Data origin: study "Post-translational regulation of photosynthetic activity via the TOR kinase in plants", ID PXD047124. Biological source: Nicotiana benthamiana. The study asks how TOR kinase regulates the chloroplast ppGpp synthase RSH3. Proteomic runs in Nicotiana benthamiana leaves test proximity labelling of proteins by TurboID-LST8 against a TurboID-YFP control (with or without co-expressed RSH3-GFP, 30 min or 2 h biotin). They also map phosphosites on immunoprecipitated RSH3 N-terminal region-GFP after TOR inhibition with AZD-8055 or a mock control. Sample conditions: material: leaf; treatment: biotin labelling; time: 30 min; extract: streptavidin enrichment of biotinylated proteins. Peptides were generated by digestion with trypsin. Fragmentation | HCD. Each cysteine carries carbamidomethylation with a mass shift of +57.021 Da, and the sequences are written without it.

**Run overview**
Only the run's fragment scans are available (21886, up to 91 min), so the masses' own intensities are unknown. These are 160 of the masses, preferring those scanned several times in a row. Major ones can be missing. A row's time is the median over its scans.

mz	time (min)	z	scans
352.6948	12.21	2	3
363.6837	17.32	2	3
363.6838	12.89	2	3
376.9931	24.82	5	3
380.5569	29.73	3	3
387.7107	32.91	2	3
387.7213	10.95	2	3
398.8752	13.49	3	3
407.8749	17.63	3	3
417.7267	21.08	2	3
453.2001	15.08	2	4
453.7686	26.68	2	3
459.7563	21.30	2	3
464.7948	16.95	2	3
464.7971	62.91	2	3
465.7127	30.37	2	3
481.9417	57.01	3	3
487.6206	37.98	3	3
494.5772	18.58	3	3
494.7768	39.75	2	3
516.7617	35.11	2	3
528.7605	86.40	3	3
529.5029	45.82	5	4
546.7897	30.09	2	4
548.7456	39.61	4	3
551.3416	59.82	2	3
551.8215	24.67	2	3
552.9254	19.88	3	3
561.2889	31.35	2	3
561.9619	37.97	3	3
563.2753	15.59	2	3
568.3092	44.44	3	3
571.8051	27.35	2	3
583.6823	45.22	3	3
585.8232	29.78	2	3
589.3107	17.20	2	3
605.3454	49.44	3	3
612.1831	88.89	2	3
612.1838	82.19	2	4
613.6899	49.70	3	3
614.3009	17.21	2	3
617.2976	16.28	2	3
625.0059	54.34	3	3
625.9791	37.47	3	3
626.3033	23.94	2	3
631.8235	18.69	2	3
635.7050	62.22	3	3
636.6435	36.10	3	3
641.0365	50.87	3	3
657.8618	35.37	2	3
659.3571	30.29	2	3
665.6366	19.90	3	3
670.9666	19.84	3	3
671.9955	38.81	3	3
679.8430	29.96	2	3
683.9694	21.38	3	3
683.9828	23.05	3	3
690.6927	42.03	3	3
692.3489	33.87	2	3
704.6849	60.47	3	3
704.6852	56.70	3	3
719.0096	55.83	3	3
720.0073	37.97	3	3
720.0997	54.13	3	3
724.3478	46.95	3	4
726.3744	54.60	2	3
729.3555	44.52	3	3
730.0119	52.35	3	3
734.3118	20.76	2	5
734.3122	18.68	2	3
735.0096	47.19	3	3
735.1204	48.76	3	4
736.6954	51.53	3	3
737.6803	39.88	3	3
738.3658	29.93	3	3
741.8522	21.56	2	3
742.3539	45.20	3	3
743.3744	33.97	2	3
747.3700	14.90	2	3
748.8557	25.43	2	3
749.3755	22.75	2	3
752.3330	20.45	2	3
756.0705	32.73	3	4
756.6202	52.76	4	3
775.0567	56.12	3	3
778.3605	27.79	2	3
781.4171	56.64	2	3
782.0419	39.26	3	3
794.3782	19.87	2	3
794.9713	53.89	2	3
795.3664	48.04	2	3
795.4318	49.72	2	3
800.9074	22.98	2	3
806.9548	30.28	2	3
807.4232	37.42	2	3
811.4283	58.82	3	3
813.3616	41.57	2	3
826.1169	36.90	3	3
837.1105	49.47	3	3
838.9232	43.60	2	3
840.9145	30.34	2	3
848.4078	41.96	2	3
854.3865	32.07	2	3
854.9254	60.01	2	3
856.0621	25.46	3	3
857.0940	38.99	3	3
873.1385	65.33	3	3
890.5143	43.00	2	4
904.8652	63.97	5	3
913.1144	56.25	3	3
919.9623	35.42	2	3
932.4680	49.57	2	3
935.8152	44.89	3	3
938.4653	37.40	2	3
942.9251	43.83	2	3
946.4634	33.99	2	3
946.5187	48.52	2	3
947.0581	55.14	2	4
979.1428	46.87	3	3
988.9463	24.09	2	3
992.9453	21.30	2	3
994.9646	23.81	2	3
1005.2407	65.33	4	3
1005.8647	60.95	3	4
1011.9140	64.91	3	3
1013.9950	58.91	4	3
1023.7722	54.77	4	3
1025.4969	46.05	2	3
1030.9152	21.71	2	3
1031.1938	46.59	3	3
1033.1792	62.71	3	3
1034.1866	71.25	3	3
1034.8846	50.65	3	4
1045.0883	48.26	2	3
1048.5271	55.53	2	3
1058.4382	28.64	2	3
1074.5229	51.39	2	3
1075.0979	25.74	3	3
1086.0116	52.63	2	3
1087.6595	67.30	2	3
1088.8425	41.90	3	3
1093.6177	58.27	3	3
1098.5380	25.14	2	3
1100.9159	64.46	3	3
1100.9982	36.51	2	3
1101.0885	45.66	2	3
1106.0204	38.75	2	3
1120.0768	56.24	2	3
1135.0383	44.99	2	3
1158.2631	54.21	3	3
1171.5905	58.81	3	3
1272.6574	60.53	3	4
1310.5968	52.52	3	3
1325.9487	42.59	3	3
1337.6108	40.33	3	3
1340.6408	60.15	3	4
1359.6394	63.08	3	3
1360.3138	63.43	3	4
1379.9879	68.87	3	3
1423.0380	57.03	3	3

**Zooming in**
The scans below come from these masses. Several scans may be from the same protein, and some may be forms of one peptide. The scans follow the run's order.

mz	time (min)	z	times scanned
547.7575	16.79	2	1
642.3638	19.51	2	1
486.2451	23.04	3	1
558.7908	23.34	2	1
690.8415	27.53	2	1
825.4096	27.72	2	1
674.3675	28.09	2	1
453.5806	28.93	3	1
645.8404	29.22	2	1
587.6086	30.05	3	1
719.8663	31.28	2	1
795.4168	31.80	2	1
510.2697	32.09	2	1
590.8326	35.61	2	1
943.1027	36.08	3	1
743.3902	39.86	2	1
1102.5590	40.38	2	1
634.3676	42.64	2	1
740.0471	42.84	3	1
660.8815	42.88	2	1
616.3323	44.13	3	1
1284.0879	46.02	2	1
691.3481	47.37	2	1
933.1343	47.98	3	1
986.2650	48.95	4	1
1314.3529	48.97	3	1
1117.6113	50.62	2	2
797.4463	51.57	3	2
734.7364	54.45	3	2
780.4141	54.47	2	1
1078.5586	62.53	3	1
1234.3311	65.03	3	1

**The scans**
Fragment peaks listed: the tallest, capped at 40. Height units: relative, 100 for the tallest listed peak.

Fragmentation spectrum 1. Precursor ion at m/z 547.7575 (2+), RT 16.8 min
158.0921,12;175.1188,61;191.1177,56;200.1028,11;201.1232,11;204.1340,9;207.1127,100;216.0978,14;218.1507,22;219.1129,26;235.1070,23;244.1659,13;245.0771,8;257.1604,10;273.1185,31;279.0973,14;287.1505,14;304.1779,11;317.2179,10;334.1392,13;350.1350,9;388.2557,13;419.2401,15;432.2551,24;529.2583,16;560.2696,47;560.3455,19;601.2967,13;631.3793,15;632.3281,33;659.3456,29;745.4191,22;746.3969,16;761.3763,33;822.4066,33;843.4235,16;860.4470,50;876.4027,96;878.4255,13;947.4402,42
Likeliest peptide: FADESEQLR
P(correct): 99%
Protein: Polyadenylate-binding protein RBP45 (LOC104242357, A0A1U7Y194, Nicotiana sylvestris)
Fragment annotation: y1-NH3 (158.0921), y1 (175.1188), a2 (191.1177), b2 (219.1129), b3 (334.1392), y5 (632.3281), y6 (761.3763), y7 (876.4027), y8 (947.4402)

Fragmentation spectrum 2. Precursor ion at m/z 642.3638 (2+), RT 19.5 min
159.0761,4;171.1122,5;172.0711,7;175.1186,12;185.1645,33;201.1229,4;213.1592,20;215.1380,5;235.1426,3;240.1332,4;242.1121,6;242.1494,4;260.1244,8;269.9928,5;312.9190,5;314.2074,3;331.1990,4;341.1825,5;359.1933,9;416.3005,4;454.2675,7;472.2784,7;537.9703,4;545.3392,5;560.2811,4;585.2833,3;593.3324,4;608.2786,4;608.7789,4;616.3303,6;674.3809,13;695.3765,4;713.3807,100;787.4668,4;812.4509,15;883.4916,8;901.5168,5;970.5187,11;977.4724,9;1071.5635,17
Likeliest peptide: VITSAVPPSVGEK
P(correct): 99%
Protein: Delta-1-pyrroline-5-carboxylate synthase (LOC107797411, A0A1S4AGF4, Nicotiana tabacum)
Fragment annotation: int SA (159.0761), int AV (171.1122), a2 (185.1645), b2 (213.1592), int IT (215.1380), int TSA-H2O (242.1121), int TSA (260.1244), b3 (314.2074), int PSVG (341.1825), int TSAV (359.1933), b5-H2O (454.2675), b5 (472.2784), y6 (616.3303), y7-H2O (695.3765), y7 (713.3807), y8 (812.4509), y9 (883.4916), y10 (970.5187), y11 (1071.5635)

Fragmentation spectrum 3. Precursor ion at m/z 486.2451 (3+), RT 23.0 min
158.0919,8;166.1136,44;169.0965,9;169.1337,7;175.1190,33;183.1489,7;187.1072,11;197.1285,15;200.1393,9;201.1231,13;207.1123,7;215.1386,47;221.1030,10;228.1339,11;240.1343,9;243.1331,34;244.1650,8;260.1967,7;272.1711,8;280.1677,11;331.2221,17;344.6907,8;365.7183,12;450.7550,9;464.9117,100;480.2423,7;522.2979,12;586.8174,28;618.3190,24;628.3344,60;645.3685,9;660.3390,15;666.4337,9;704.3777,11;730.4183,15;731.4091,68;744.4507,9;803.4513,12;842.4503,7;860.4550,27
Likeliest peptide: HM[+15.9949]EIIEEIDRR
P(correct): 99%
Protein: Alpha-glucan phosphorylase, H isozyme isoform X1 (LOC107764127, A0AC58SW48, Nicotiana tabacum)
Fragment annotation: y1-NH3 (158.0919), y2 2+ (166.1136), y1 (175.1190), b2-CH4SO (221.1030), y4 2+ (280.1677), y2 (331.2221), y5 2+ (344.6907), p-CH4SO 3+ (464.9117), p-H2O 3+ (480.2423), y8 2+ (522.2979), y9 2+ (586.8174), y10-CH4SO 2+ (628.3344), y10 2+ (660.3390)

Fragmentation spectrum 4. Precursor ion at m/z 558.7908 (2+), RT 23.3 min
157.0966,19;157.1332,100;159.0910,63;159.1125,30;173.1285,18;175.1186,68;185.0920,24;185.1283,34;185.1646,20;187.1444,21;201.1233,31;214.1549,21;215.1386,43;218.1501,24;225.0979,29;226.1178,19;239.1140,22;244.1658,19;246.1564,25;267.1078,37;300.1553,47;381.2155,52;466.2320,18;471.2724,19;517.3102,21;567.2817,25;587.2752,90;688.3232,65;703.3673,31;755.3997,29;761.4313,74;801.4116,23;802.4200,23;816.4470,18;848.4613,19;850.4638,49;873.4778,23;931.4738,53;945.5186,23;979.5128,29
Likeliest peptide: HEGLITFGDK
P(correct): 90%
Protein: Delta-1-pyrroline-5-carboxylate synthase (LOC107797411, A0A1S4AGF4, Nicotiana tabacum)
Fragment annotation: a2 (239.1140), b2 (267.1078), y4 (466.2320), y5 (567.2817), y8 (850.4638), y9 (979.5128)
Probably co-isolated: AIDLVDEAAAK/2 at m/z 558.30, with b2 (185.1283), y2 (218.1501), b3 (300.1553), y7 (703.3673), y8 (816.4470), y9 (931.4738)

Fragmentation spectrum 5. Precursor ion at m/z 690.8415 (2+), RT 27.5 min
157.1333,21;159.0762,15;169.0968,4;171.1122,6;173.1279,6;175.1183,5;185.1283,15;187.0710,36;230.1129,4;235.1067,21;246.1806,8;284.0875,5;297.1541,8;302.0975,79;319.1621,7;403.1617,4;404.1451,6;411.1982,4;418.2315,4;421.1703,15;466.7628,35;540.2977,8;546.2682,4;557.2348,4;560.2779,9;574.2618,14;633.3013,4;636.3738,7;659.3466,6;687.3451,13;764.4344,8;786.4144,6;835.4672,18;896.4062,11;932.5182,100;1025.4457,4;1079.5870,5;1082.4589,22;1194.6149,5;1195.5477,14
Likeliest peptide: GEDFPAQNYIVK
P(correct): 99%
Protein: Formate dehydrogenase, mitochondrial (LOC104237658, A0A1U7XGZ3, Nicotiana sylvestris)
Fragment annotation: a2 (159.0762), int PA (169.0968), b2 (187.0710), y2 (246.1806), b3-H2O (284.0875), int PAQ (297.1541), b3 (302.0975), int PAQN (411.1982), y8 2+ (466.7628), y9 2+ (540.2977), int PAQNY (574.2618), y5 (636.3738), int PAQNYI (687.3451), y6 (764.4344), y7 (835.4672), y8 (932.5182), y9 (1079.5870), y10 (1194.6149)

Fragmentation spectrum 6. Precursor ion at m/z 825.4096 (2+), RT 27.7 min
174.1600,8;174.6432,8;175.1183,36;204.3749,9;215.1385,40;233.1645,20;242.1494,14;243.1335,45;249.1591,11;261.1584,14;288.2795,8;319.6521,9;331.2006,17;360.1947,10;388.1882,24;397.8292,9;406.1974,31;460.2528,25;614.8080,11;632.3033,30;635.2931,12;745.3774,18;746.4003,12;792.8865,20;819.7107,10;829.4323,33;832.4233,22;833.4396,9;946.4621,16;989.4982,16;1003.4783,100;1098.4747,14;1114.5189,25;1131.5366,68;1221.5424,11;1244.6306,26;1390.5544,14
Likeliest peptide: ELYLQGNSIGDEGVR
P(correct): 99%
Protein: Protein NLRC3 (LOC104218915, A0A1U7VZK5, Nicotiana sylvestris)
Fragment annotation: y1 (175.1183), a2 (215.1385), int LQ (242.1494), b2 (243.1335), b3-H2O (388.1882), b3 (406.1974), y4 (460.2528), y6 (632.3033), y7 (745.3774), y8 (832.4233), y9 (946.4621), y10 (1003.4783), y11-NH3 (1114.5189), y11 (1131.5366), y12 (1244.6306)

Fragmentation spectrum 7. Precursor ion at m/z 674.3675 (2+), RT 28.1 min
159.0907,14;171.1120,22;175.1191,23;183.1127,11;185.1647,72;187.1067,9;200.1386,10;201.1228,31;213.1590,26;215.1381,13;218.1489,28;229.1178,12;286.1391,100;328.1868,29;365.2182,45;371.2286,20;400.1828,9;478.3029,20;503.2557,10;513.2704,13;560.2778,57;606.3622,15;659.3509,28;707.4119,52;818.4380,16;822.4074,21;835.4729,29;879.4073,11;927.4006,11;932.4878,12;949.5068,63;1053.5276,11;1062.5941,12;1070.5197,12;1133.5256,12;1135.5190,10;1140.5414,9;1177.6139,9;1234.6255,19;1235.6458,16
Likeliest peptide: LGDLNQTQIFAK
P(correct): 99%
Protein: Pyruvate kinase 1, cytosolic (LOC107803087, A0AC58SHS8, Nicotiana tabacum)
Fragment annotation: b2 (171.1120), y2-H2O (200.1386), y2-NH3 (201.1228), y2 (218.1489), int DL (229.1178), b3 (286.1391), y3 (365.2182), int GDLN (400.1828), y4 (478.3029), b5 (513.2704), y5 (606.3622), y6 (707.4119), y7-NH3 (818.4380), y7 (835.4729), y8-NH3 (932.4878), y8 (949.5068), y9 (1062.5941), y10 (1177.6139), y11 (1234.6255)

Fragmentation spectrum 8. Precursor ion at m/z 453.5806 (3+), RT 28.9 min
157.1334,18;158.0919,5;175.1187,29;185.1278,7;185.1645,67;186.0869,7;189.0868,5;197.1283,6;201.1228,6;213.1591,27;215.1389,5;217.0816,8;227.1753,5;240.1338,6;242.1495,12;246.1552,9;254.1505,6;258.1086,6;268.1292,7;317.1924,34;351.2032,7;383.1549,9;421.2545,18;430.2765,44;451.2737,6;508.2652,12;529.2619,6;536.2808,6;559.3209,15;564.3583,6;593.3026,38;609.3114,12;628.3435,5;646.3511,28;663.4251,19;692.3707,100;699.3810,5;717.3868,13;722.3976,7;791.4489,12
Likeliest peptide: ALQESLASELAAR
P(correct): 99%
Protein: ATP synthase gamma chain, chloroplastic (ATPC, P29790, Nicotiana tabacum)
Fragment annotation: a2 (157.1334), y1-NH3 (158.0919), y1 (175.1187), b2 (185.1278), y2 (246.1552), y3 (317.1924), y4 (430.2765), b5 (529.2619), y5 (559.3209), y6-H2O (628.3435), y6 (646.3511), y7-H2O (699.3810), y7 (717.3868)
Probably co-isolated: LVVGDVFR/2 at m/z 452.77, with b2 (213.1591), y3 (421.2545), y4 (536.2808), y5 (593.3026), y6 (692.3707)

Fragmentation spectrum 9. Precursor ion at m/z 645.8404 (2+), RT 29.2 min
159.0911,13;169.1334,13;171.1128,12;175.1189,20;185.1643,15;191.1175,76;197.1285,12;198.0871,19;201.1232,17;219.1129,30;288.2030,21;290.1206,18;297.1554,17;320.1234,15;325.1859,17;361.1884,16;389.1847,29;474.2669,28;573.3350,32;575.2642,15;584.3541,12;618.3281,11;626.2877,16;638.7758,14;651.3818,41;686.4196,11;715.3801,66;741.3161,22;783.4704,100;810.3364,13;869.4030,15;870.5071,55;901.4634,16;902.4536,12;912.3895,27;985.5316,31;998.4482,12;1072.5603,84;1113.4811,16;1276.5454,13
Likeliest peptide: AFSDSPIVGEIR
P(correct): 99%
Protein: Gamma aminobutyrate transaminase 1, mitochondrial (LOC104250096, A0A1U7Z232, Nicotiana sylvestris)
Fragment annotation: y1 (175.1189), a2 (191.1175), b2 (219.1129), y2 (288.2030), y4 (474.2669), y5 (573.3350), y6 (686.4196), y7 (783.4704), y8 (870.5071), y9 (985.5316), y10 (1072.5603)

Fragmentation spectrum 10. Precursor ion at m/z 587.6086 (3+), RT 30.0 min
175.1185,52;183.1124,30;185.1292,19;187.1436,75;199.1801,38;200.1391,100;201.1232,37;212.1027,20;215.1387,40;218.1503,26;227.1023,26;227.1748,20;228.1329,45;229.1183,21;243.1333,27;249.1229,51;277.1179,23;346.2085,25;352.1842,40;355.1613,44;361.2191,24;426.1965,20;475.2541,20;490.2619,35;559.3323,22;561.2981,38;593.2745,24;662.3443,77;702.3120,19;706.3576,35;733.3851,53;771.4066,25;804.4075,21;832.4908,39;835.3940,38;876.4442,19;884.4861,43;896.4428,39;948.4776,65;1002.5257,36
Likeliest peptide: not identified

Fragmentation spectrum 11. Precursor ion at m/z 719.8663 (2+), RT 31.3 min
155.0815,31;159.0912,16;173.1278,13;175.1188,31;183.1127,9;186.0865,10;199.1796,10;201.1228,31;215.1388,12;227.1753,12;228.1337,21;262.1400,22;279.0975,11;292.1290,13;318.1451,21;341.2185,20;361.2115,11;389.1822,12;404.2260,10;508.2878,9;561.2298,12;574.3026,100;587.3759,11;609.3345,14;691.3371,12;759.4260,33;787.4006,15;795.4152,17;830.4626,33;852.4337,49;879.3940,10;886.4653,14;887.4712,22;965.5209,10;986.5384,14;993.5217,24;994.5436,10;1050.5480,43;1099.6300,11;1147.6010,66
Likeliest peptide: GAYPGYAGDLLVDK
P(correct): 99%
Protein: Protein PHOSPHATE-INDUCED 1 (PHI-1, O82161, Nicotiana tabacum)
Fragment annotation: int PG (155.0815), int LL-CO (199.1796), int LL (227.1753), y2 (262.1400), b3 (292.1290), int YPG (318.1451), y3 (361.2115), b4 (389.1822), int PGYAGD (561.2298), y11 2+ (574.3026), y5 (587.3759), y7 (759.4260), y8 (830.4626), y9 (993.5217), y10 (1050.5480), y11 (1147.6010)
Probably co-isolated: LNILVNNVGTNIR/2 at m/z 720.42, with y1 (175.1188), b2 (228.1337), b3 (341.2185), y8 (887.4712), y9 (986.5384), y10 (1099.6300)

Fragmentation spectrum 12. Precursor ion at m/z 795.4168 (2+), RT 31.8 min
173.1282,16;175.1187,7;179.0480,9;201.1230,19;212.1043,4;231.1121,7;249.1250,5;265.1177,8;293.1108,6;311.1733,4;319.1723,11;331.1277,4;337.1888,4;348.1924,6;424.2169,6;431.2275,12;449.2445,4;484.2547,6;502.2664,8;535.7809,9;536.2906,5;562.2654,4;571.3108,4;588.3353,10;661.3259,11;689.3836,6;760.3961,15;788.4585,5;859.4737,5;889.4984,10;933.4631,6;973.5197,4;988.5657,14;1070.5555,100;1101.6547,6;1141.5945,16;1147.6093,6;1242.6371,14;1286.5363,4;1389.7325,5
Likeliest peptide: SLFTAPNVVVQDGSR
P(correct): 99%
Protein: Glucan endo-1,3-beta-glucosidase, basic vacuolar isoform GGIB50 (P23546, Nicotiana tabacum)
Fragment annotation: a2 (173.1282), y1 (175.1187), b2 (201.1230), int PN (212.1043), int FT-H2O (231.1121), int FT (249.1250), int PNV (311.1733), y3 (319.1723), b3 (348.1924), b4-H2O (431.2275), b4 (449.2445), b5-H2O (502.2664), y10 2+ (535.7809), y5 (562.2654), y11 2+ (571.3108), y6 (661.3259), y7 (760.3961), y8 (859.4737), y9 (973.5197), y10 (1070.5555), y11 (1141.5945), y12 (1242.6371), y13 (1389.7325)

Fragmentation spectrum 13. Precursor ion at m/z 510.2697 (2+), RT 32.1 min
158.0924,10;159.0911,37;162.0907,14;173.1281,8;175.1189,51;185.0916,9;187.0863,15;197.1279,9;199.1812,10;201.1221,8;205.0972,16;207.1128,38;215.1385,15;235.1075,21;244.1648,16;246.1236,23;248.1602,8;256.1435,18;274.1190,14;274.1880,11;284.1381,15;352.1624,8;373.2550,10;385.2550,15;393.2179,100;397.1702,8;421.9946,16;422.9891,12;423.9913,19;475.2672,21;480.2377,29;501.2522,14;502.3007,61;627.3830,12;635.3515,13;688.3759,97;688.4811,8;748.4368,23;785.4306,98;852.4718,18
Likeliest peptide: FSPWEVVR
P(correct): 99%
Protein: Alpha-glucan phosphorylase, H isozyme isoform X1 (LOC107764127, A0AC58SW48, Nicotiana tabacum)
Fragment annotation: y1-NH3 (158.0924), immonium W (159.0911), y1 (175.1189), int SP (185.0916), a2 (207.1128), b2 (235.1075), int PW-CO (256.1435), y2 (274.1880), int PW (284.1381), y3 (373.2550), y6 2+ (393.2179), y4 (502.3007), y5 (688.3759), y6 (785.4306)

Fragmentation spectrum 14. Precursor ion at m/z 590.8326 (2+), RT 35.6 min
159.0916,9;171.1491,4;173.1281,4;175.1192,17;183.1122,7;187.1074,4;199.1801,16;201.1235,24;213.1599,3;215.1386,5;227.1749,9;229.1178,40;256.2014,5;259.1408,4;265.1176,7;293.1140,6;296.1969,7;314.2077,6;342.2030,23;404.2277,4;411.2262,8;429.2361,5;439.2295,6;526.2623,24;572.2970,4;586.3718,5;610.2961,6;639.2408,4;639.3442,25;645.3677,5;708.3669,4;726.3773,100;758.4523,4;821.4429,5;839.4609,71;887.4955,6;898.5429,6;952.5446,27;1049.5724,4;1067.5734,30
Likeliest peptide: IDILSLSYTR
P(correct): 99%
Protein: Pyruvate kinase 1, cytosolic (LOC107803087, A0AC58SHS8, Nicotiana tabacum)
Fragment annotation: y1 (175.1192), int IL-CO (199.1801), a2 (201.1235), int IL (227.1749), b2 (229.1178), y2-NH3 (259.1408), int YT (265.1176), a3 (314.2077), b3 (342.2030), y7-H2O 2+ (411.2262), int DILS (429.2361), y3 (439.2295), y4 (526.2623), y5 (639.3442), y6-H2O (708.3669), y6 (726.3773), y7-H2O (821.4429), y7 (839.4609), y8 (952.5446), y9 (1067.5734)

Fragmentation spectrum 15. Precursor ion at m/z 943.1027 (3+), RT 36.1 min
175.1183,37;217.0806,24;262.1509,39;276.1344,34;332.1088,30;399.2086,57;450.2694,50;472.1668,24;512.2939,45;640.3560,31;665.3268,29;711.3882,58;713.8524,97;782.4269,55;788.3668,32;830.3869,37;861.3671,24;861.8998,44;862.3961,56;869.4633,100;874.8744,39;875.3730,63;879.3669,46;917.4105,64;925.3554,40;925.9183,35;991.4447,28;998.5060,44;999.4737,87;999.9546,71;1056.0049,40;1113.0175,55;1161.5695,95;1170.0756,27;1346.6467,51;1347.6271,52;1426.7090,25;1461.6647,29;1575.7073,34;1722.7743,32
Likeliest peptide: ASSEDLNLFQFNDGQYESAAQLHSR
P(correct): 99%
Protein: Alpha-glucan phosphorylase, H isozyme isoform X1 (LOC107764127, A0AC58SW48, Nicotiana tabacum)
Fragment annotation: y1 (175.1183), int SE (217.0806), y2 (262.1509), int FQ (276.1344), int SED (332.1088), y3 (399.2086), b5-H2O (472.1668), y4 (512.2939), y5 (640.3560), y6 (711.3882), y7 (782.4269), y14 2+ (788.3668), b8 (830.3869), y15 2+ (861.8998), y15 2+ 13C (862.3961), y8 (869.4633), y16-NH3 2+ (917.4105), y16 2+ (925.9183), y9 (998.5060), y17 2+ (999.4737), y18 2+ (1056.0049), y19 2+ (1113.0175), y10 (1161.5695), y12 (1346.6467), y13 (1461.6647), y14 (1575.7073), y15 (1722.7743)

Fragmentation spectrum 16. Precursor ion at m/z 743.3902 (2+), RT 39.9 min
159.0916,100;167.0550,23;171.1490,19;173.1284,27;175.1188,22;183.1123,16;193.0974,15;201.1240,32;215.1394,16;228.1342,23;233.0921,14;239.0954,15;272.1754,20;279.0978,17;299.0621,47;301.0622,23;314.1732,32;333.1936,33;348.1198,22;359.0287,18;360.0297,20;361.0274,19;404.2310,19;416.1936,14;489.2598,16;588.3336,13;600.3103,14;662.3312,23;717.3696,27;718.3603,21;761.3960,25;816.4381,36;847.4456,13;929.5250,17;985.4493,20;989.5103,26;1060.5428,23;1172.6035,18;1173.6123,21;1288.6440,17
Likeliest peptide: EALDQLVEVGWAR
P(correct): 99%
Protein: Uncharacterized protein LOC104233475 (LOC104233475, A0A1U7X662, Nicotiana sylvestris)
Fragment annotation: immonium W (159.0916), y1 (175.1188), b3 (314.1732), y4 (489.2598), y5 (588.3336), y6 (717.3696), y7 (816.4381), y8 (929.5250), y10 (1172.6035), y10 13C (1173.6123)

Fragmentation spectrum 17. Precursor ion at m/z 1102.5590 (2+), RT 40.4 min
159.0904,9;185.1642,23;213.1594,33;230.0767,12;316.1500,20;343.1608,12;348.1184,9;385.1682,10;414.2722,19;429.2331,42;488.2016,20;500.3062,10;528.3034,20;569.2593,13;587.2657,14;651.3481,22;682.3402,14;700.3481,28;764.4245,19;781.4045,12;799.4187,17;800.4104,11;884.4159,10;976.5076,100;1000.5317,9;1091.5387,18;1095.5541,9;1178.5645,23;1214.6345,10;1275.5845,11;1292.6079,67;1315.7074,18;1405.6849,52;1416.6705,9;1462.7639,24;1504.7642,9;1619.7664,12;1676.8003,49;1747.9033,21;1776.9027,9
Likeliest peptide: LVTDVGDVINSDPDINNYLK
P(correct): 99%
Protein: Alpha-glucan phosphorylase, H isozyme isoform X1 (LOC107764127, A0AC58SW48, Nicotiana tabacum)
Fragment annotation: a2 (185.1642), b2 (213.1594), int VTD (316.1500), int DIN (343.1608), b4 (429.2331), a5 (500.3062), b5 (528.3034), y5 (651.3481), b7-H2O (682.3402), b7 (700.3481), y6 (764.4245), b8-H2O (781.4045), b8 (799.4187), y8 (976.5076), y9 (1091.5387), b11-H2O (1095.5541), y10 (1178.5645), y11-NH3 (1275.5845), y11 (1292.6079), y12 (1405.6849), y13 (1504.7642), y14 (1619.7664), y15 (1676.8003)

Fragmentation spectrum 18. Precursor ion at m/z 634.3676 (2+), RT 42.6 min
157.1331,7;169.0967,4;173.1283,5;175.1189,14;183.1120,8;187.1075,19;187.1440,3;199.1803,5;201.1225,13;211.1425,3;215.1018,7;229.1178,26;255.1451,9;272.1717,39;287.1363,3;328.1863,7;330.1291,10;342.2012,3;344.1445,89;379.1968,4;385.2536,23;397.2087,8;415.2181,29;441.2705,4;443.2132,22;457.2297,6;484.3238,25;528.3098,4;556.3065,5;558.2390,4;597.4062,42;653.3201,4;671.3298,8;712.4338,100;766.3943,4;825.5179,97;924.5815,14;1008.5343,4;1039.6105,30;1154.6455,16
Likeliest peptide: LDDVIDLVIPR
P(correct): 99%
Protein: Delta-1-pyrroline-5-carboxylate synthase (LOC107797411, A0A1S4AGF4, Nicotiana tabacum)
Fragment annotation: y1 (175.1189), int DV-CO (187.1075), a2 (201.1225), int IP (211.1425), int DV (215.1018), b2 (229.1178), y2-NH3 (255.1451), y2 (272.1717), int DVI (328.1863), int DDV (330.1291), int IDL (342.2012), b3 (344.1445), y3 (385.2536), a4 (415.2181), int VIDL (441.2705), b4 (443.2132), y4 (484.3238), y5 (597.4062), b6-H2O (653.3201), b6 (671.3298), y6 (712.4338), b7-H2O (766.3943), y7 (825.5179), y8 (924.5815), y9 (1039.6105), y10 (1154.6455)

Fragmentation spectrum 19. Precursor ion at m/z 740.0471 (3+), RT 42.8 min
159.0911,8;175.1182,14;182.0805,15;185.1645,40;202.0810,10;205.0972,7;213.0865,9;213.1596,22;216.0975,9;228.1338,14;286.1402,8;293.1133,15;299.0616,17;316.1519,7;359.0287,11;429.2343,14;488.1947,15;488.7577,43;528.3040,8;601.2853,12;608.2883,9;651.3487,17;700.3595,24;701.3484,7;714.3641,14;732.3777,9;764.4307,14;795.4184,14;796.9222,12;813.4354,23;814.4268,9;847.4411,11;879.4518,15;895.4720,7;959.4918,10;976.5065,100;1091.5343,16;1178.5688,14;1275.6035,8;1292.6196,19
Likeliest peptide: no reliable match

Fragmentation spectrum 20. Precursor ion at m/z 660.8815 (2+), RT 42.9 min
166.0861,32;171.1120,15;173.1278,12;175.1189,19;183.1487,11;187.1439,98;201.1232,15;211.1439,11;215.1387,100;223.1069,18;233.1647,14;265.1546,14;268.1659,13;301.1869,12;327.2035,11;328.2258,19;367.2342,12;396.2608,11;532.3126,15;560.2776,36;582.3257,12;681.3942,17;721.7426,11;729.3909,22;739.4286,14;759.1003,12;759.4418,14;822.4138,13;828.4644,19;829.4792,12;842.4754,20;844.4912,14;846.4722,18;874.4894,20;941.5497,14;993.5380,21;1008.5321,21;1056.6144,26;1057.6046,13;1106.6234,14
Likeliest peptide: TLLFGEKPVAVF
P(correct): 99%
Protein: Glyceraldehyde-3-phosphate dehydrogenase (LOC104239159, A0A1U7XQW1, Nicotiana sylvestris)
Fragment annotation: y1 (166.0861), int VA (171.1120), a2 (187.1439), b2 (215.1387), y2 (265.1546), int PVA (268.1659), b3 (328.2258), int PVAV (367.2342), int KPVA (396.2608), b5 (532.3126), y8-H2O (828.4644), y8 (846.4722), y9 (993.5380), b10 (1056.6144), y10 (1106.6234)

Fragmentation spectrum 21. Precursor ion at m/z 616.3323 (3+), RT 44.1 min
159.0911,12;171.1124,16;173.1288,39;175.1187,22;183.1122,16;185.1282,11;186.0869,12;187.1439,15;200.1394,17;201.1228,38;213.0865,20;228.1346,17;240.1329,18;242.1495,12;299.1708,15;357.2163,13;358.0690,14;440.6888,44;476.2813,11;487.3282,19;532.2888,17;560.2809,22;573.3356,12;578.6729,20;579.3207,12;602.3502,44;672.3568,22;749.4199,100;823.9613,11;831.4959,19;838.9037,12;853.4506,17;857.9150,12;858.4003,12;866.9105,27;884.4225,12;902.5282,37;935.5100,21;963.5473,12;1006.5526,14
Likeliest peptide: VTGVSIDPDTLFDIQVK
P(correct): 90%
Protein: Alpha-glucan phosphorylase, H isozyme isoform X1 (LOC107764127, A0AC58SW48, Nicotiana tabacum)
Fragment annotation: a2 (173.1288), b2-H2O (183.1122), int QV-CO (200.1394), b2 (201.1228), int DP (213.0865), int QV (228.1346), b3-H2O (240.1329), int IQ (242.1495), b4 (357.2163), y4 (487.3282), y10-H2O 2+ (579.3207), y5 (602.3502), b7 (672.3568), y6 (749.4199), b9 (884.4225), y8 (963.5473)

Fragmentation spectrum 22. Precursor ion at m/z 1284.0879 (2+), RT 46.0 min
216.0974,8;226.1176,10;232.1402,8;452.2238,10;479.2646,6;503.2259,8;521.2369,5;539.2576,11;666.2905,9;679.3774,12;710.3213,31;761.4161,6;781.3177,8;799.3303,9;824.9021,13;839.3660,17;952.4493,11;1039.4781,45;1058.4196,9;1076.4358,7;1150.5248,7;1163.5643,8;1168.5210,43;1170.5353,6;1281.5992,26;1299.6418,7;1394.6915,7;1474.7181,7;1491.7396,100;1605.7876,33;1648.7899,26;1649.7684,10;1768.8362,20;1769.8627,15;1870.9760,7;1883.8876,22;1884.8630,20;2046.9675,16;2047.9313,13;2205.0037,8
Likeliest peptide: SGAFGTYDYNPLLESLEGNSGYGR
P(correct): 99%
Protein: Alpha-glucan phosphorylase, H isozyme isoform X1 (LOC107764127, A0AC58SW48, Nicotiana tabacum)
Fragment annotation: b3 (216.0974), y2 (232.1402), y4 (452.2238), b6-H2O (503.2259), b6 (521.2369), y5 (539.2576), b7-H2O (666.2905), y7 (710.3213), b8-H2O (781.3177), b8 (799.3303), y8 (839.3660), y9 (952.4493), y10 (1039.4781), b10-H2O (1058.4196), b10 (1076.4358), y11-H2O (1150.5248), y11 (1168.5210), y12 (1281.5992), y13 (1394.6915), y14-NH3 (1474.7181), y14 (1491.7396), y15 (1605.7876), y16 (1768.8362), y17 (1883.8876), y18 (2046.9675), y20 (2205.0037)

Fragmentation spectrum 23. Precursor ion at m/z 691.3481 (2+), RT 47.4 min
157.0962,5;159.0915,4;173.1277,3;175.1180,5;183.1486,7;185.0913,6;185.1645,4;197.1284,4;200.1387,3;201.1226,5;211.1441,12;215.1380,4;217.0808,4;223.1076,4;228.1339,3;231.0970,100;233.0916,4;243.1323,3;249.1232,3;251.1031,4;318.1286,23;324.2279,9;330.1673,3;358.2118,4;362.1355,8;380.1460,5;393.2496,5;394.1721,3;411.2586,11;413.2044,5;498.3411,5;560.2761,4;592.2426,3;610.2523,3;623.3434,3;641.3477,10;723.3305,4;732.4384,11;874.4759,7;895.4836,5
Likeliest peptide: YSEITFPILSPD
P(correct): 85%
Protein: Cytochrome f (petA, Q3C1I8, Nicotiana sylvestris)
Fragment annotation: int SP-CO (157.0962), int LS-CO (173.1277), int PI-CO (183.1486), int SP (185.0913), int IT-H2O (197.1284), int LS (201.1226), int PI (211.1441), int IT (215.1380), int SE (217.0808), a2 (223.1076), y2 (231.0970), b2-H2O (233.0916), int EI (243.1323), int TF (249.1232), b2 (251.1031), y3 (318.1286), int PIL (324.2279), int SEI (330.1673), int FPI (358.2118), b3-H2O (362.1355), b3 (380.1460), int PILS (411.2586), y4-H2O (413.2044), y6-H2O (623.3434), y6 (641.3477), b6-H2O (723.3305)

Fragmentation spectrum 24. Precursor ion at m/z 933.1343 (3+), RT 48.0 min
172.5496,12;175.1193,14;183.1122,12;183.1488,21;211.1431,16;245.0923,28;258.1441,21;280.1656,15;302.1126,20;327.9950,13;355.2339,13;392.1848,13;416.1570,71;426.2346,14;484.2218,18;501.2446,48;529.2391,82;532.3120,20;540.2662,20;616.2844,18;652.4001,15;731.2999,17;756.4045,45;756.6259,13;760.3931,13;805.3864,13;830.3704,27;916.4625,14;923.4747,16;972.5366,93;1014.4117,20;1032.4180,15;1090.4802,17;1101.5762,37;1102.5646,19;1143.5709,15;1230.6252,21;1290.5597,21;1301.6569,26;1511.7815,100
Likeliest peptide: FN[-17.0265]GNISDVSAVAQPLAEEPTEIASNIK
P(correct): 60%
Not ruled out: FNGN[-17.0265]ISDVSAVAQPLAEEPTEIASNIK (confidence 10%)
Same sequence; the site is what is uncertain.
Protein: Alpha-glucan phosphorylase, H isozyme isoform X1 (LOC107764127, A0AC58SW48, Nicotiana tabacum), if the peptide is right
Fragment annotation (top candidate): int PL-CO (183.1488), int PL (211.1431), b2 (245.0923), y5-NH3 2+ (258.1441), b3 (302.1126), b4 (416.1570), a5 (501.2446), b5 (529.2391), y5 (532.3120), int PLAEE (540.2662), b6 (616.2844), b7 (731.2999), y14 2+ (756.4045), b8 (830.3704), y9 (972.5366), y10 (1101.5762), y11 (1230.6252), y12 (1301.6569), y14 (1511.7815)

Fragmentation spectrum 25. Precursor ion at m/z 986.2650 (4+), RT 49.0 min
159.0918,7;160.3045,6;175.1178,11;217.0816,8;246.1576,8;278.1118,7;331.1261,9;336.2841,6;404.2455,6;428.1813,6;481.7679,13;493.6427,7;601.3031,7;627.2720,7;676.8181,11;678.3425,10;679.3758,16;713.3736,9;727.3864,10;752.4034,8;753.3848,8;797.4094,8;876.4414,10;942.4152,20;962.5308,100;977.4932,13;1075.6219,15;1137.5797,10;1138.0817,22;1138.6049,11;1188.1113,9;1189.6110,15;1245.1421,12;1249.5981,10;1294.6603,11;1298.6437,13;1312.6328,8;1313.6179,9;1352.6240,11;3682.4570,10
Likeliest peptide: SENPISLQADSLVVLTPDQDKEATSNLLPINFSGLSK picked at isotope +1
P(correct): 50%
Not ruled out: SENPISLQADSLVVLTPDQDKEATSN[+0.9840]LLPINFSGLSK (confidence 25%); SENPISLQADSLVVLTPDQ[+0.9840]DKEATSNLLPINFSGLSK (confidence 10%)
The 1 Da shift has two readings: isotope or deamidation.
Protein: Pyruvate kinase 1, cytosolic (LOC107803087, A0AC58SHS8, Nicotiana tabacum)
Fragment annotation (top candidate): b2 (217.0816), b3 (331.1261), y4 (404.2455), b4 (428.1813), y9 2+ (481.7679), y7 (752.4034), y9 (962.5308), y10 (1075.6219), y21 2+ (1137.5797), y21 2+ 13C (1138.0817), y22 2+ (1188.1113)

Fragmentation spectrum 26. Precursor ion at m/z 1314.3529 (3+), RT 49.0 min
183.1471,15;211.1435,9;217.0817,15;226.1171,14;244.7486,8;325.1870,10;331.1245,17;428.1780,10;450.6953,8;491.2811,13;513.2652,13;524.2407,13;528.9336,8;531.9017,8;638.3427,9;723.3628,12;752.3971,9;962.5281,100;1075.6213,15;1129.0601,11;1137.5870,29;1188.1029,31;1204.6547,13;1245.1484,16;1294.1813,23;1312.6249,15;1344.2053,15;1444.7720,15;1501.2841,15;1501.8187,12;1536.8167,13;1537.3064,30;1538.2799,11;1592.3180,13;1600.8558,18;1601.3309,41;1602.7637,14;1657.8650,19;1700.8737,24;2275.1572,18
Likeliest peptide: SENPISLQADSLVVLTPDQDKEATSNLLPINFSGLSK
P(correct): 90%
Protein: Pyruvate kinase 1, cytosolic (LOC107803087, A0AC58SHS8, Nicotiana tabacum)
Fragment annotation: int PI-CO (183.1471), int PI (211.1435), b2 (217.0817), int NPI (325.1870), b3 (331.1245), b4 (428.1780), y5 (491.2811), b5-NH3 (524.2407), y6 (638.3427), b7-H2O (723.3628), y7 (752.3971), y9 (962.5281), y10 (1075.6213), y21-NH3 2+ (1129.0601), y21 2+ (1137.5870), y22 2+ (1188.1029), y24 2+ (1294.1813), y28 2+ (1501.2841), y29 2+ (1536.8167), y29 2+ 13C (1537.3064), y30-NH3 2+ (1592.3180), y30 2+ (1600.8558), y32 2+ (1700.8737)

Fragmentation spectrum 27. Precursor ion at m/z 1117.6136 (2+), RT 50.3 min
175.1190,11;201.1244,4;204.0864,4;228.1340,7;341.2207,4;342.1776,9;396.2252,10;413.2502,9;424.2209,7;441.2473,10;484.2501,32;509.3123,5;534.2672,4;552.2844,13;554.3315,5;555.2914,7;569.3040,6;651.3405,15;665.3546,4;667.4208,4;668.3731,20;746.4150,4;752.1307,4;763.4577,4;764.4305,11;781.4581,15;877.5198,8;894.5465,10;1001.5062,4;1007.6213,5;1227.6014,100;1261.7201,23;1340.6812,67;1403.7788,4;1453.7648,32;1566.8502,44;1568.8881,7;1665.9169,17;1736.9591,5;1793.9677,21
Likeliest peptide: GGLNVGAVLILPEGFELAPPDR
P(correct): 99%
Protein: Cytochrome f (petA, Q3C1I8, Nicotiana sylvestris)
Fragment annotation: y1 (175.1190), b3 (228.1340), int GAVL (341.2207), b4 (342.1776), a5 (413.2502), b5-NH3 (424.2209), b5 (441.2473), y4 (484.2501), b7-NH3 (552.2844), y5 (555.2914), b7 (569.3040), b8-NH3 (651.3405), b8 (668.3731), b9-NH3 (764.4305), b9 (781.4581), b10-NH3 (877.5198), b10 (894.5465), y9 (1001.5062), b11 (1007.6213), y11 (1227.6014), y12 (1340.6812), y13 (1453.7648), b16 (1566.8502), y15 (1665.9169), y16 (1736.9591), y17 (1793.9677)

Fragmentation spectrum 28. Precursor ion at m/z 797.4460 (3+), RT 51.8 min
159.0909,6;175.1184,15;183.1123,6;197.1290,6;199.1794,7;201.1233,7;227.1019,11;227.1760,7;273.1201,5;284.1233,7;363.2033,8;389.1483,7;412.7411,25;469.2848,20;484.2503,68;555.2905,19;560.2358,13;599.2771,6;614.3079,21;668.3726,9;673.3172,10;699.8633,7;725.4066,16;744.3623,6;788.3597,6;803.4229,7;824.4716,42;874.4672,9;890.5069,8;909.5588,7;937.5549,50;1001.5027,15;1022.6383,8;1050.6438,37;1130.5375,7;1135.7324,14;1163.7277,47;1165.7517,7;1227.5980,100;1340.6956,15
Compared with scan 27, this peptide measures about 156.10 Da heavier. The peaks in common include that scan's y1, y4, y5, y9, y11 and y12. Shifted by that mass: scan 27's b7 to 725.4066 (b8 here), b8 to 824.4716 (b9 here), b9 to 937.5549 (b10 here), b10 to 1050.6438 (b11 here), b11 to 1163.7277 (b12 here).
Likeliest peptide: RGGLNVGAVLILPEGFELAPPDR
P(correct): 99%
Protein: Cytochrome f (petA, Q3C1I8, Nicotiana sylvestris)
Fragment annotation: y1 (175.1184), int LI-CO (199.1794), int PE (227.1019), int LI (227.1760), y2-NH3 (273.1201), int PEG (284.1233), b8 2+ (363.2033), b9 2+ (412.7411), b10 2+ (469.2848), y4 (484.2503), y5 (555.2905), int PEGFE (560.2358), y11 2+ (614.3079), y6 (668.3726), int PEGFEL (673.3172), b8 (725.4066), b9 (824.4716), a10 (909.5588), b10 (937.5549), y9 (1001.5027), b11 (1050.6438), y10 (1130.5375), a12 (1135.7324), b12 (1163.7277), y11 (1227.5980), y12 (1340.6956)

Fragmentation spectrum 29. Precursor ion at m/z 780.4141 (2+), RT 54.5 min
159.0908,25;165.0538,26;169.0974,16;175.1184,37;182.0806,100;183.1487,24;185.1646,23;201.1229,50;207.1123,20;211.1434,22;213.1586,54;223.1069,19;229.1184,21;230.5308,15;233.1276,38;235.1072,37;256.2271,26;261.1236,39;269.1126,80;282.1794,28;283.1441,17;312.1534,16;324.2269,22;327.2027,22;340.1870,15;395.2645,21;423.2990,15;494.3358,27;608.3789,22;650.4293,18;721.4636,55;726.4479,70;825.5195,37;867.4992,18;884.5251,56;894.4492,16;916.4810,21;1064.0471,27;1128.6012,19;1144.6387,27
Likeliest peptide: APLLVNIYPYFSY
P(correct): 99%
Protein: Glucan endo-1,3-beta-glucosidase, basic vacuolar isoform GGIB50 (P23546, Nicotiana tabacum)
Fragment annotation: b2 (169.0974), y1 (182.0806), y2 (269.1126), b3 (282.1794), int PLL (324.2269), int LVN (327.2027), b4 (395.2645), int PLLV (423.2990), b5 (494.3358), b6 (608.3789), b7 (721.4636), b8-NH3 (867.4992), b8 (884.5251), b10 (1144.6387)

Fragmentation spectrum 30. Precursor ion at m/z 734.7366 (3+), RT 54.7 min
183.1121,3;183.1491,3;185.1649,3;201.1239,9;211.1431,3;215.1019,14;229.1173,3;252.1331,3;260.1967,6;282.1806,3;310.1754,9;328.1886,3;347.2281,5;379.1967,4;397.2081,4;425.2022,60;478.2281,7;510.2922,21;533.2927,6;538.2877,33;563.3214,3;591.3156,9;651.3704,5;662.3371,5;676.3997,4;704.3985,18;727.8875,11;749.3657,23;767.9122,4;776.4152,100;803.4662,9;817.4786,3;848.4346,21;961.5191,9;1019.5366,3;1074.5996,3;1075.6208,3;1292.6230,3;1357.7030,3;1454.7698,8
Likeliest peptide: [-17.0265]-QVVDIIPPGPELLVSEGESIK
P(correct): 99%
Protein: Cytochrome f (petA, Q3C1I8, Nicotiana sylvestris)
Fragment annotation: a2 (183.1121), int IP-CO (183.1491), int SI (201.1239), int IP (211.1431), int VD (215.1019), int DI (229.1173), int PPG (252.1331), y2 (260.1967), a3 (282.1806), b3 (310.1754), int VDI (328.1886), y3 (347.2281), a4 (397.2081), b4 (425.2022), int PPGPE (478.2281), a5 (510.2922), y5 (533.2927), b5 (538.2877), int PPGPEL (591.3156), b6 (651.3704), y6 (662.3371), y14 2+ (727.8875), y7 (749.3657), y15 2+ (776.4152), y8 (848.4346), y9 (961.5191), y10 (1074.5996), y14 (1454.7698)

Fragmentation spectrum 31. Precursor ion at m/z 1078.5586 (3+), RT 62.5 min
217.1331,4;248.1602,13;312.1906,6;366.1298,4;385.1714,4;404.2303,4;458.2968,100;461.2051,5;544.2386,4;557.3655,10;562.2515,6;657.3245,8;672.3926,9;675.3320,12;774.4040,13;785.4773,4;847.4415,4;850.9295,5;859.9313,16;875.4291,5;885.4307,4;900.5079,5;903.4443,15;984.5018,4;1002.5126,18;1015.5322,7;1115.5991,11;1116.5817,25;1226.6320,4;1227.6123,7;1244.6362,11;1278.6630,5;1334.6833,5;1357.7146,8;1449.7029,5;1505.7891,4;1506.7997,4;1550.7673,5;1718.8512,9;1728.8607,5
Likeliest peptide: PFSETLVEVLYNINEQLQTDDIDVPLTK
P(correct): 99%
Protein: ATP synthase gamma chain, chloroplastic (ATPC, P29790, Nicotiana tabacum)
Fragment annotation: a2 (217.1331), y2 (248.1602), int PLT (312.1906), y4 (458.2968), b4 (461.2051), b5-H2O (544.2386), y5 (557.3655), b5 (562.2515), b6-H2O (657.3245), y6 (672.3926), b6 (675.3320), b7 (774.4040), y7 (785.4773), b8-H2O (885.4307), y8 (900.5079), b8 (903.4443), b9-H2O (984.5018), b9 (1002.5126), y9 (1015.5322), b10 (1115.5991), y10 (1116.5817), y11-H2O (1226.6320), y11-NH3 (1227.6123), y11 (1244.6362), b11 (1278.6630), y12 (1357.7146), b13 (1505.7891), b13 13C (1506.7997), y15 (1728.8607)

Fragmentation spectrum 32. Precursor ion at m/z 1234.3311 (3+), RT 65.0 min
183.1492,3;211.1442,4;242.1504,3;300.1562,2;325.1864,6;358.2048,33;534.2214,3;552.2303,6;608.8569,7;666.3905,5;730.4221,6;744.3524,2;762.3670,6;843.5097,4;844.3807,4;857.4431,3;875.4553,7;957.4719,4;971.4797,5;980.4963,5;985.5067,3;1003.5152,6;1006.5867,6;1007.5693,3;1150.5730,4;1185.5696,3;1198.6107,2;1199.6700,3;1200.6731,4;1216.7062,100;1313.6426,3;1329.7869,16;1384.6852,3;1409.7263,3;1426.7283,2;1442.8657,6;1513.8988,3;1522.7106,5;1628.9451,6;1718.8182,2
Likeliest peptide: TTDFSPILQFEQDPVQILDALLPLYLNSQILR
P(correct): 90%
Protein: ATP synthase gamma chain, chloroplastic (ATPC, P29790, Nicotiana tabacum)
Fragment annotation: int PI-CO (183.1492), int PI (211.1442), int LQ (242.1504), int LDA (300.1562), int PVQ (325.1864), b5-H2O (534.2214), b5 (552.2303), y10 2+ (608.8569), y6 (730.4221), b7-H2O (744.3524), b7 (762.3670), y7 (843.5097), b8-H2O (857.4431), b8 (875.4553), b9-H2O (985.5067), b9 (1003.5152), y8 (1006.5867), b10 (1150.5730), y10-NH3 (1199.6700), y10-NH3 13C (1200.6731), y10 (1216.7062), y11 (1329.7869), y12 (1442.8657), y13 (1513.8988), b13 (1522.7106), y14 (1628.9451), b15 (1718.8182)

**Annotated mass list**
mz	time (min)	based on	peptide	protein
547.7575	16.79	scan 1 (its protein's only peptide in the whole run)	FADESEQLR	Polyadenylate-binding protein RBP45 (A0A1U7Y194) (rests on one peptide)
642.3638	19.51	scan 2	VITSAVPPSVGEK	Delta-1-pyrroline-5-carboxylate synthase (A0A1S4AGF4)
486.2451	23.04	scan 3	HM[+15.9949]EIIEEIDRR	Alpha-glucan phosphorylase, H isozyme isoform X1 (A0AC58SW48)
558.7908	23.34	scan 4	HEGLITFGDK	Delta-1-pyrroline-5-carboxylate synthase (A0A1S4AGF4)
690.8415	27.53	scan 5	GEDFPAQNYIVK	Formate dehydrogenase, mitochondrial (A0A1U7XGZ3)
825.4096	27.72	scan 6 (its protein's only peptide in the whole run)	ELYLQGNSIGDEGVR	Protein NLRC3 (A0A1U7VZK5) (rests on one peptide)
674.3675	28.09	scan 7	LGDLNQTQIFAK	Pyruvate kinase 1, cytosolic (A0AC58SHS8)
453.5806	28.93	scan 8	ALQESLASELAAR	ATPC
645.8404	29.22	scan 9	AFSDSPIVGEIR	Gamma aminobutyrate transaminase 1, mitochondrial (A0A1U7Z232)
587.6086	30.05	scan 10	unlabelled	-
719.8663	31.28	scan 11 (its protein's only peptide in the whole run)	GAYPGYAGDLLVDK	PHI-1 (rests on one peptide)
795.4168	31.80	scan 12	SLFTAPNVVVQDGSR	Glucan endo-1,3-beta-glucosidase, basic vacuolar isoform GGIB50 (P23546)
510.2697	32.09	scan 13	FSPWEVVR	Alpha-glucan phosphorylase, H isozyme isoform X1 (A0AC58SW48)
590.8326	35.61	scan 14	IDILSLSYTR	Pyruvate kinase 1, cytosolic (A0AC58SHS8)
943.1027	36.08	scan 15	ASSEDLNLFQFNDGQYESAAQLHSR	Alpha-glucan phosphorylase, H isozyme isoform X1 (A0AC58SW48)
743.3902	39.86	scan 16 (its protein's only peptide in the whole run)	EALDQLVEVGWAR	Uncharacterized protein LOC104233475 (A0A1U7X662) (rests on one peptide)
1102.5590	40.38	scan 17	LVTDVGDVINSDPDINNYLK	Alpha-glucan phosphorylase, H isozyme isoform X1 (A0AC58SW48)
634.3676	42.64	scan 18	LDDVIDLVIPR	Delta-1-pyrroline-5-carboxylate synthase (A0A1S4AGF4)
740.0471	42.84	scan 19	unlabelled	-
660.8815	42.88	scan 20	TLLFGEKPVAVF	Glyceraldehyde-3-phosphate dehydrogenase (A0A1U7XQW1)
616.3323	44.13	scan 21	VTGVSIDPDTLFDIQVK	Alpha-glucan phosphorylase, H isozyme isoform X1 (A0AC58SW48)
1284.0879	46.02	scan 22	SGAFGTYDYNPLLESLEGNSGYGR	Alpha-glucan phosphorylase, H isozyme isoform X1 (A0AC58SW48)
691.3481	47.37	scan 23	YSEITFPILSPD	petA
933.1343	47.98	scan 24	FN[-17.0265]GNISDVSAVAQPLAEEPTEIASNIK (uncertain)	Alpha-glucan phosphorylase, H isozyme isoform X1 (A0AC58SW48), if the peptide is right
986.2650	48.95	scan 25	SENPISLQADSLVVLTPDQDKEATSNLLPINFSGLSK picked at isotope +1 (uncertain)	Pyruvate kinase 1, cytosolic (A0AC58SHS8)
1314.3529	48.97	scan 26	SENPISLQADSLVVLTPDQDKEATSNLLPINFSGLSK	Pyruvate kinase 1, cytosolic (A0AC58SHS8)
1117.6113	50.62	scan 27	GGLNVGAVLILPEGFELAPPDR	petA
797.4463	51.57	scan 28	RGGLNVGAVLILPEGFELAPPDR	petA
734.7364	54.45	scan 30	[-17.0265]-QVVDIIPPGPELLVSEGESIK	petA
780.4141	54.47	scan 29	APLLVNIYPYFSY	Glucan endo-1,3-beta-glucosidase, basic vacuolar isoform GGIB50 (P23546)
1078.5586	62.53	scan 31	PFSETLVEVLYNINEQLQTDDIDVPLTK	ATPC
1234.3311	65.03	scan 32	TTDFSPILQFEQDPVQILDALLPLYLNSQILR	ATPC

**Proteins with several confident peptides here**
- Scans 2, 4 and 18: 3 peptides of Delta-1-pyrroline-5-carboxylate synthase (LOC107797411, A0A1S4AGF4, Nicotiana tabacum). These scans cover residues 226-235, 455-467 and 484-494 of its 721 residues.
- Scans 3, 13, 15, 17, 21 and 22: 6 peptides of Alpha-glucan phosphorylase, H isozyme isoform X1 (LOC107764127, A0AC58SW48, Nicotiana tabacum). These scans cover residues 190-197, 253-277, 402-412, 557-573, 630-649 and 753-776 of its 842 residues. Scan 24 may belong here too.
- Scans 7, 14, 25 and 26: 3 peptides of Pyruvate kinase 1, cytosolic (LOC107803087, A0AC58SHS8, Nicotiana tabacum). These scans cover residues 104-140, 227-236 and 251-262 of its 533 residues.
- Scans 8, 31 and 32: 3 peptides of ATP synthase gamma chain, chloroplastic (ATPC, P29790, Nicotiana tabacum). These scans cover residues 97-124 and 288-332 of its 377 residues.
- Scans 12 and 29: 2 peptides of Glucan endo-1,3-beta-glucosidase, basic vacuolar isoform GGIB50 (P23546, Nicotiana tabacum). These scans cover residues 204-216 and 228-242 of its 370 residues.
- Scans 23, 27, 28 and 30: 4 peptides of Cytochrome f (petA, Q3C1I8, Nicotiana sylvestris). These scans cover residues 101-123, 158-169 and 237-257 of its 320 residues.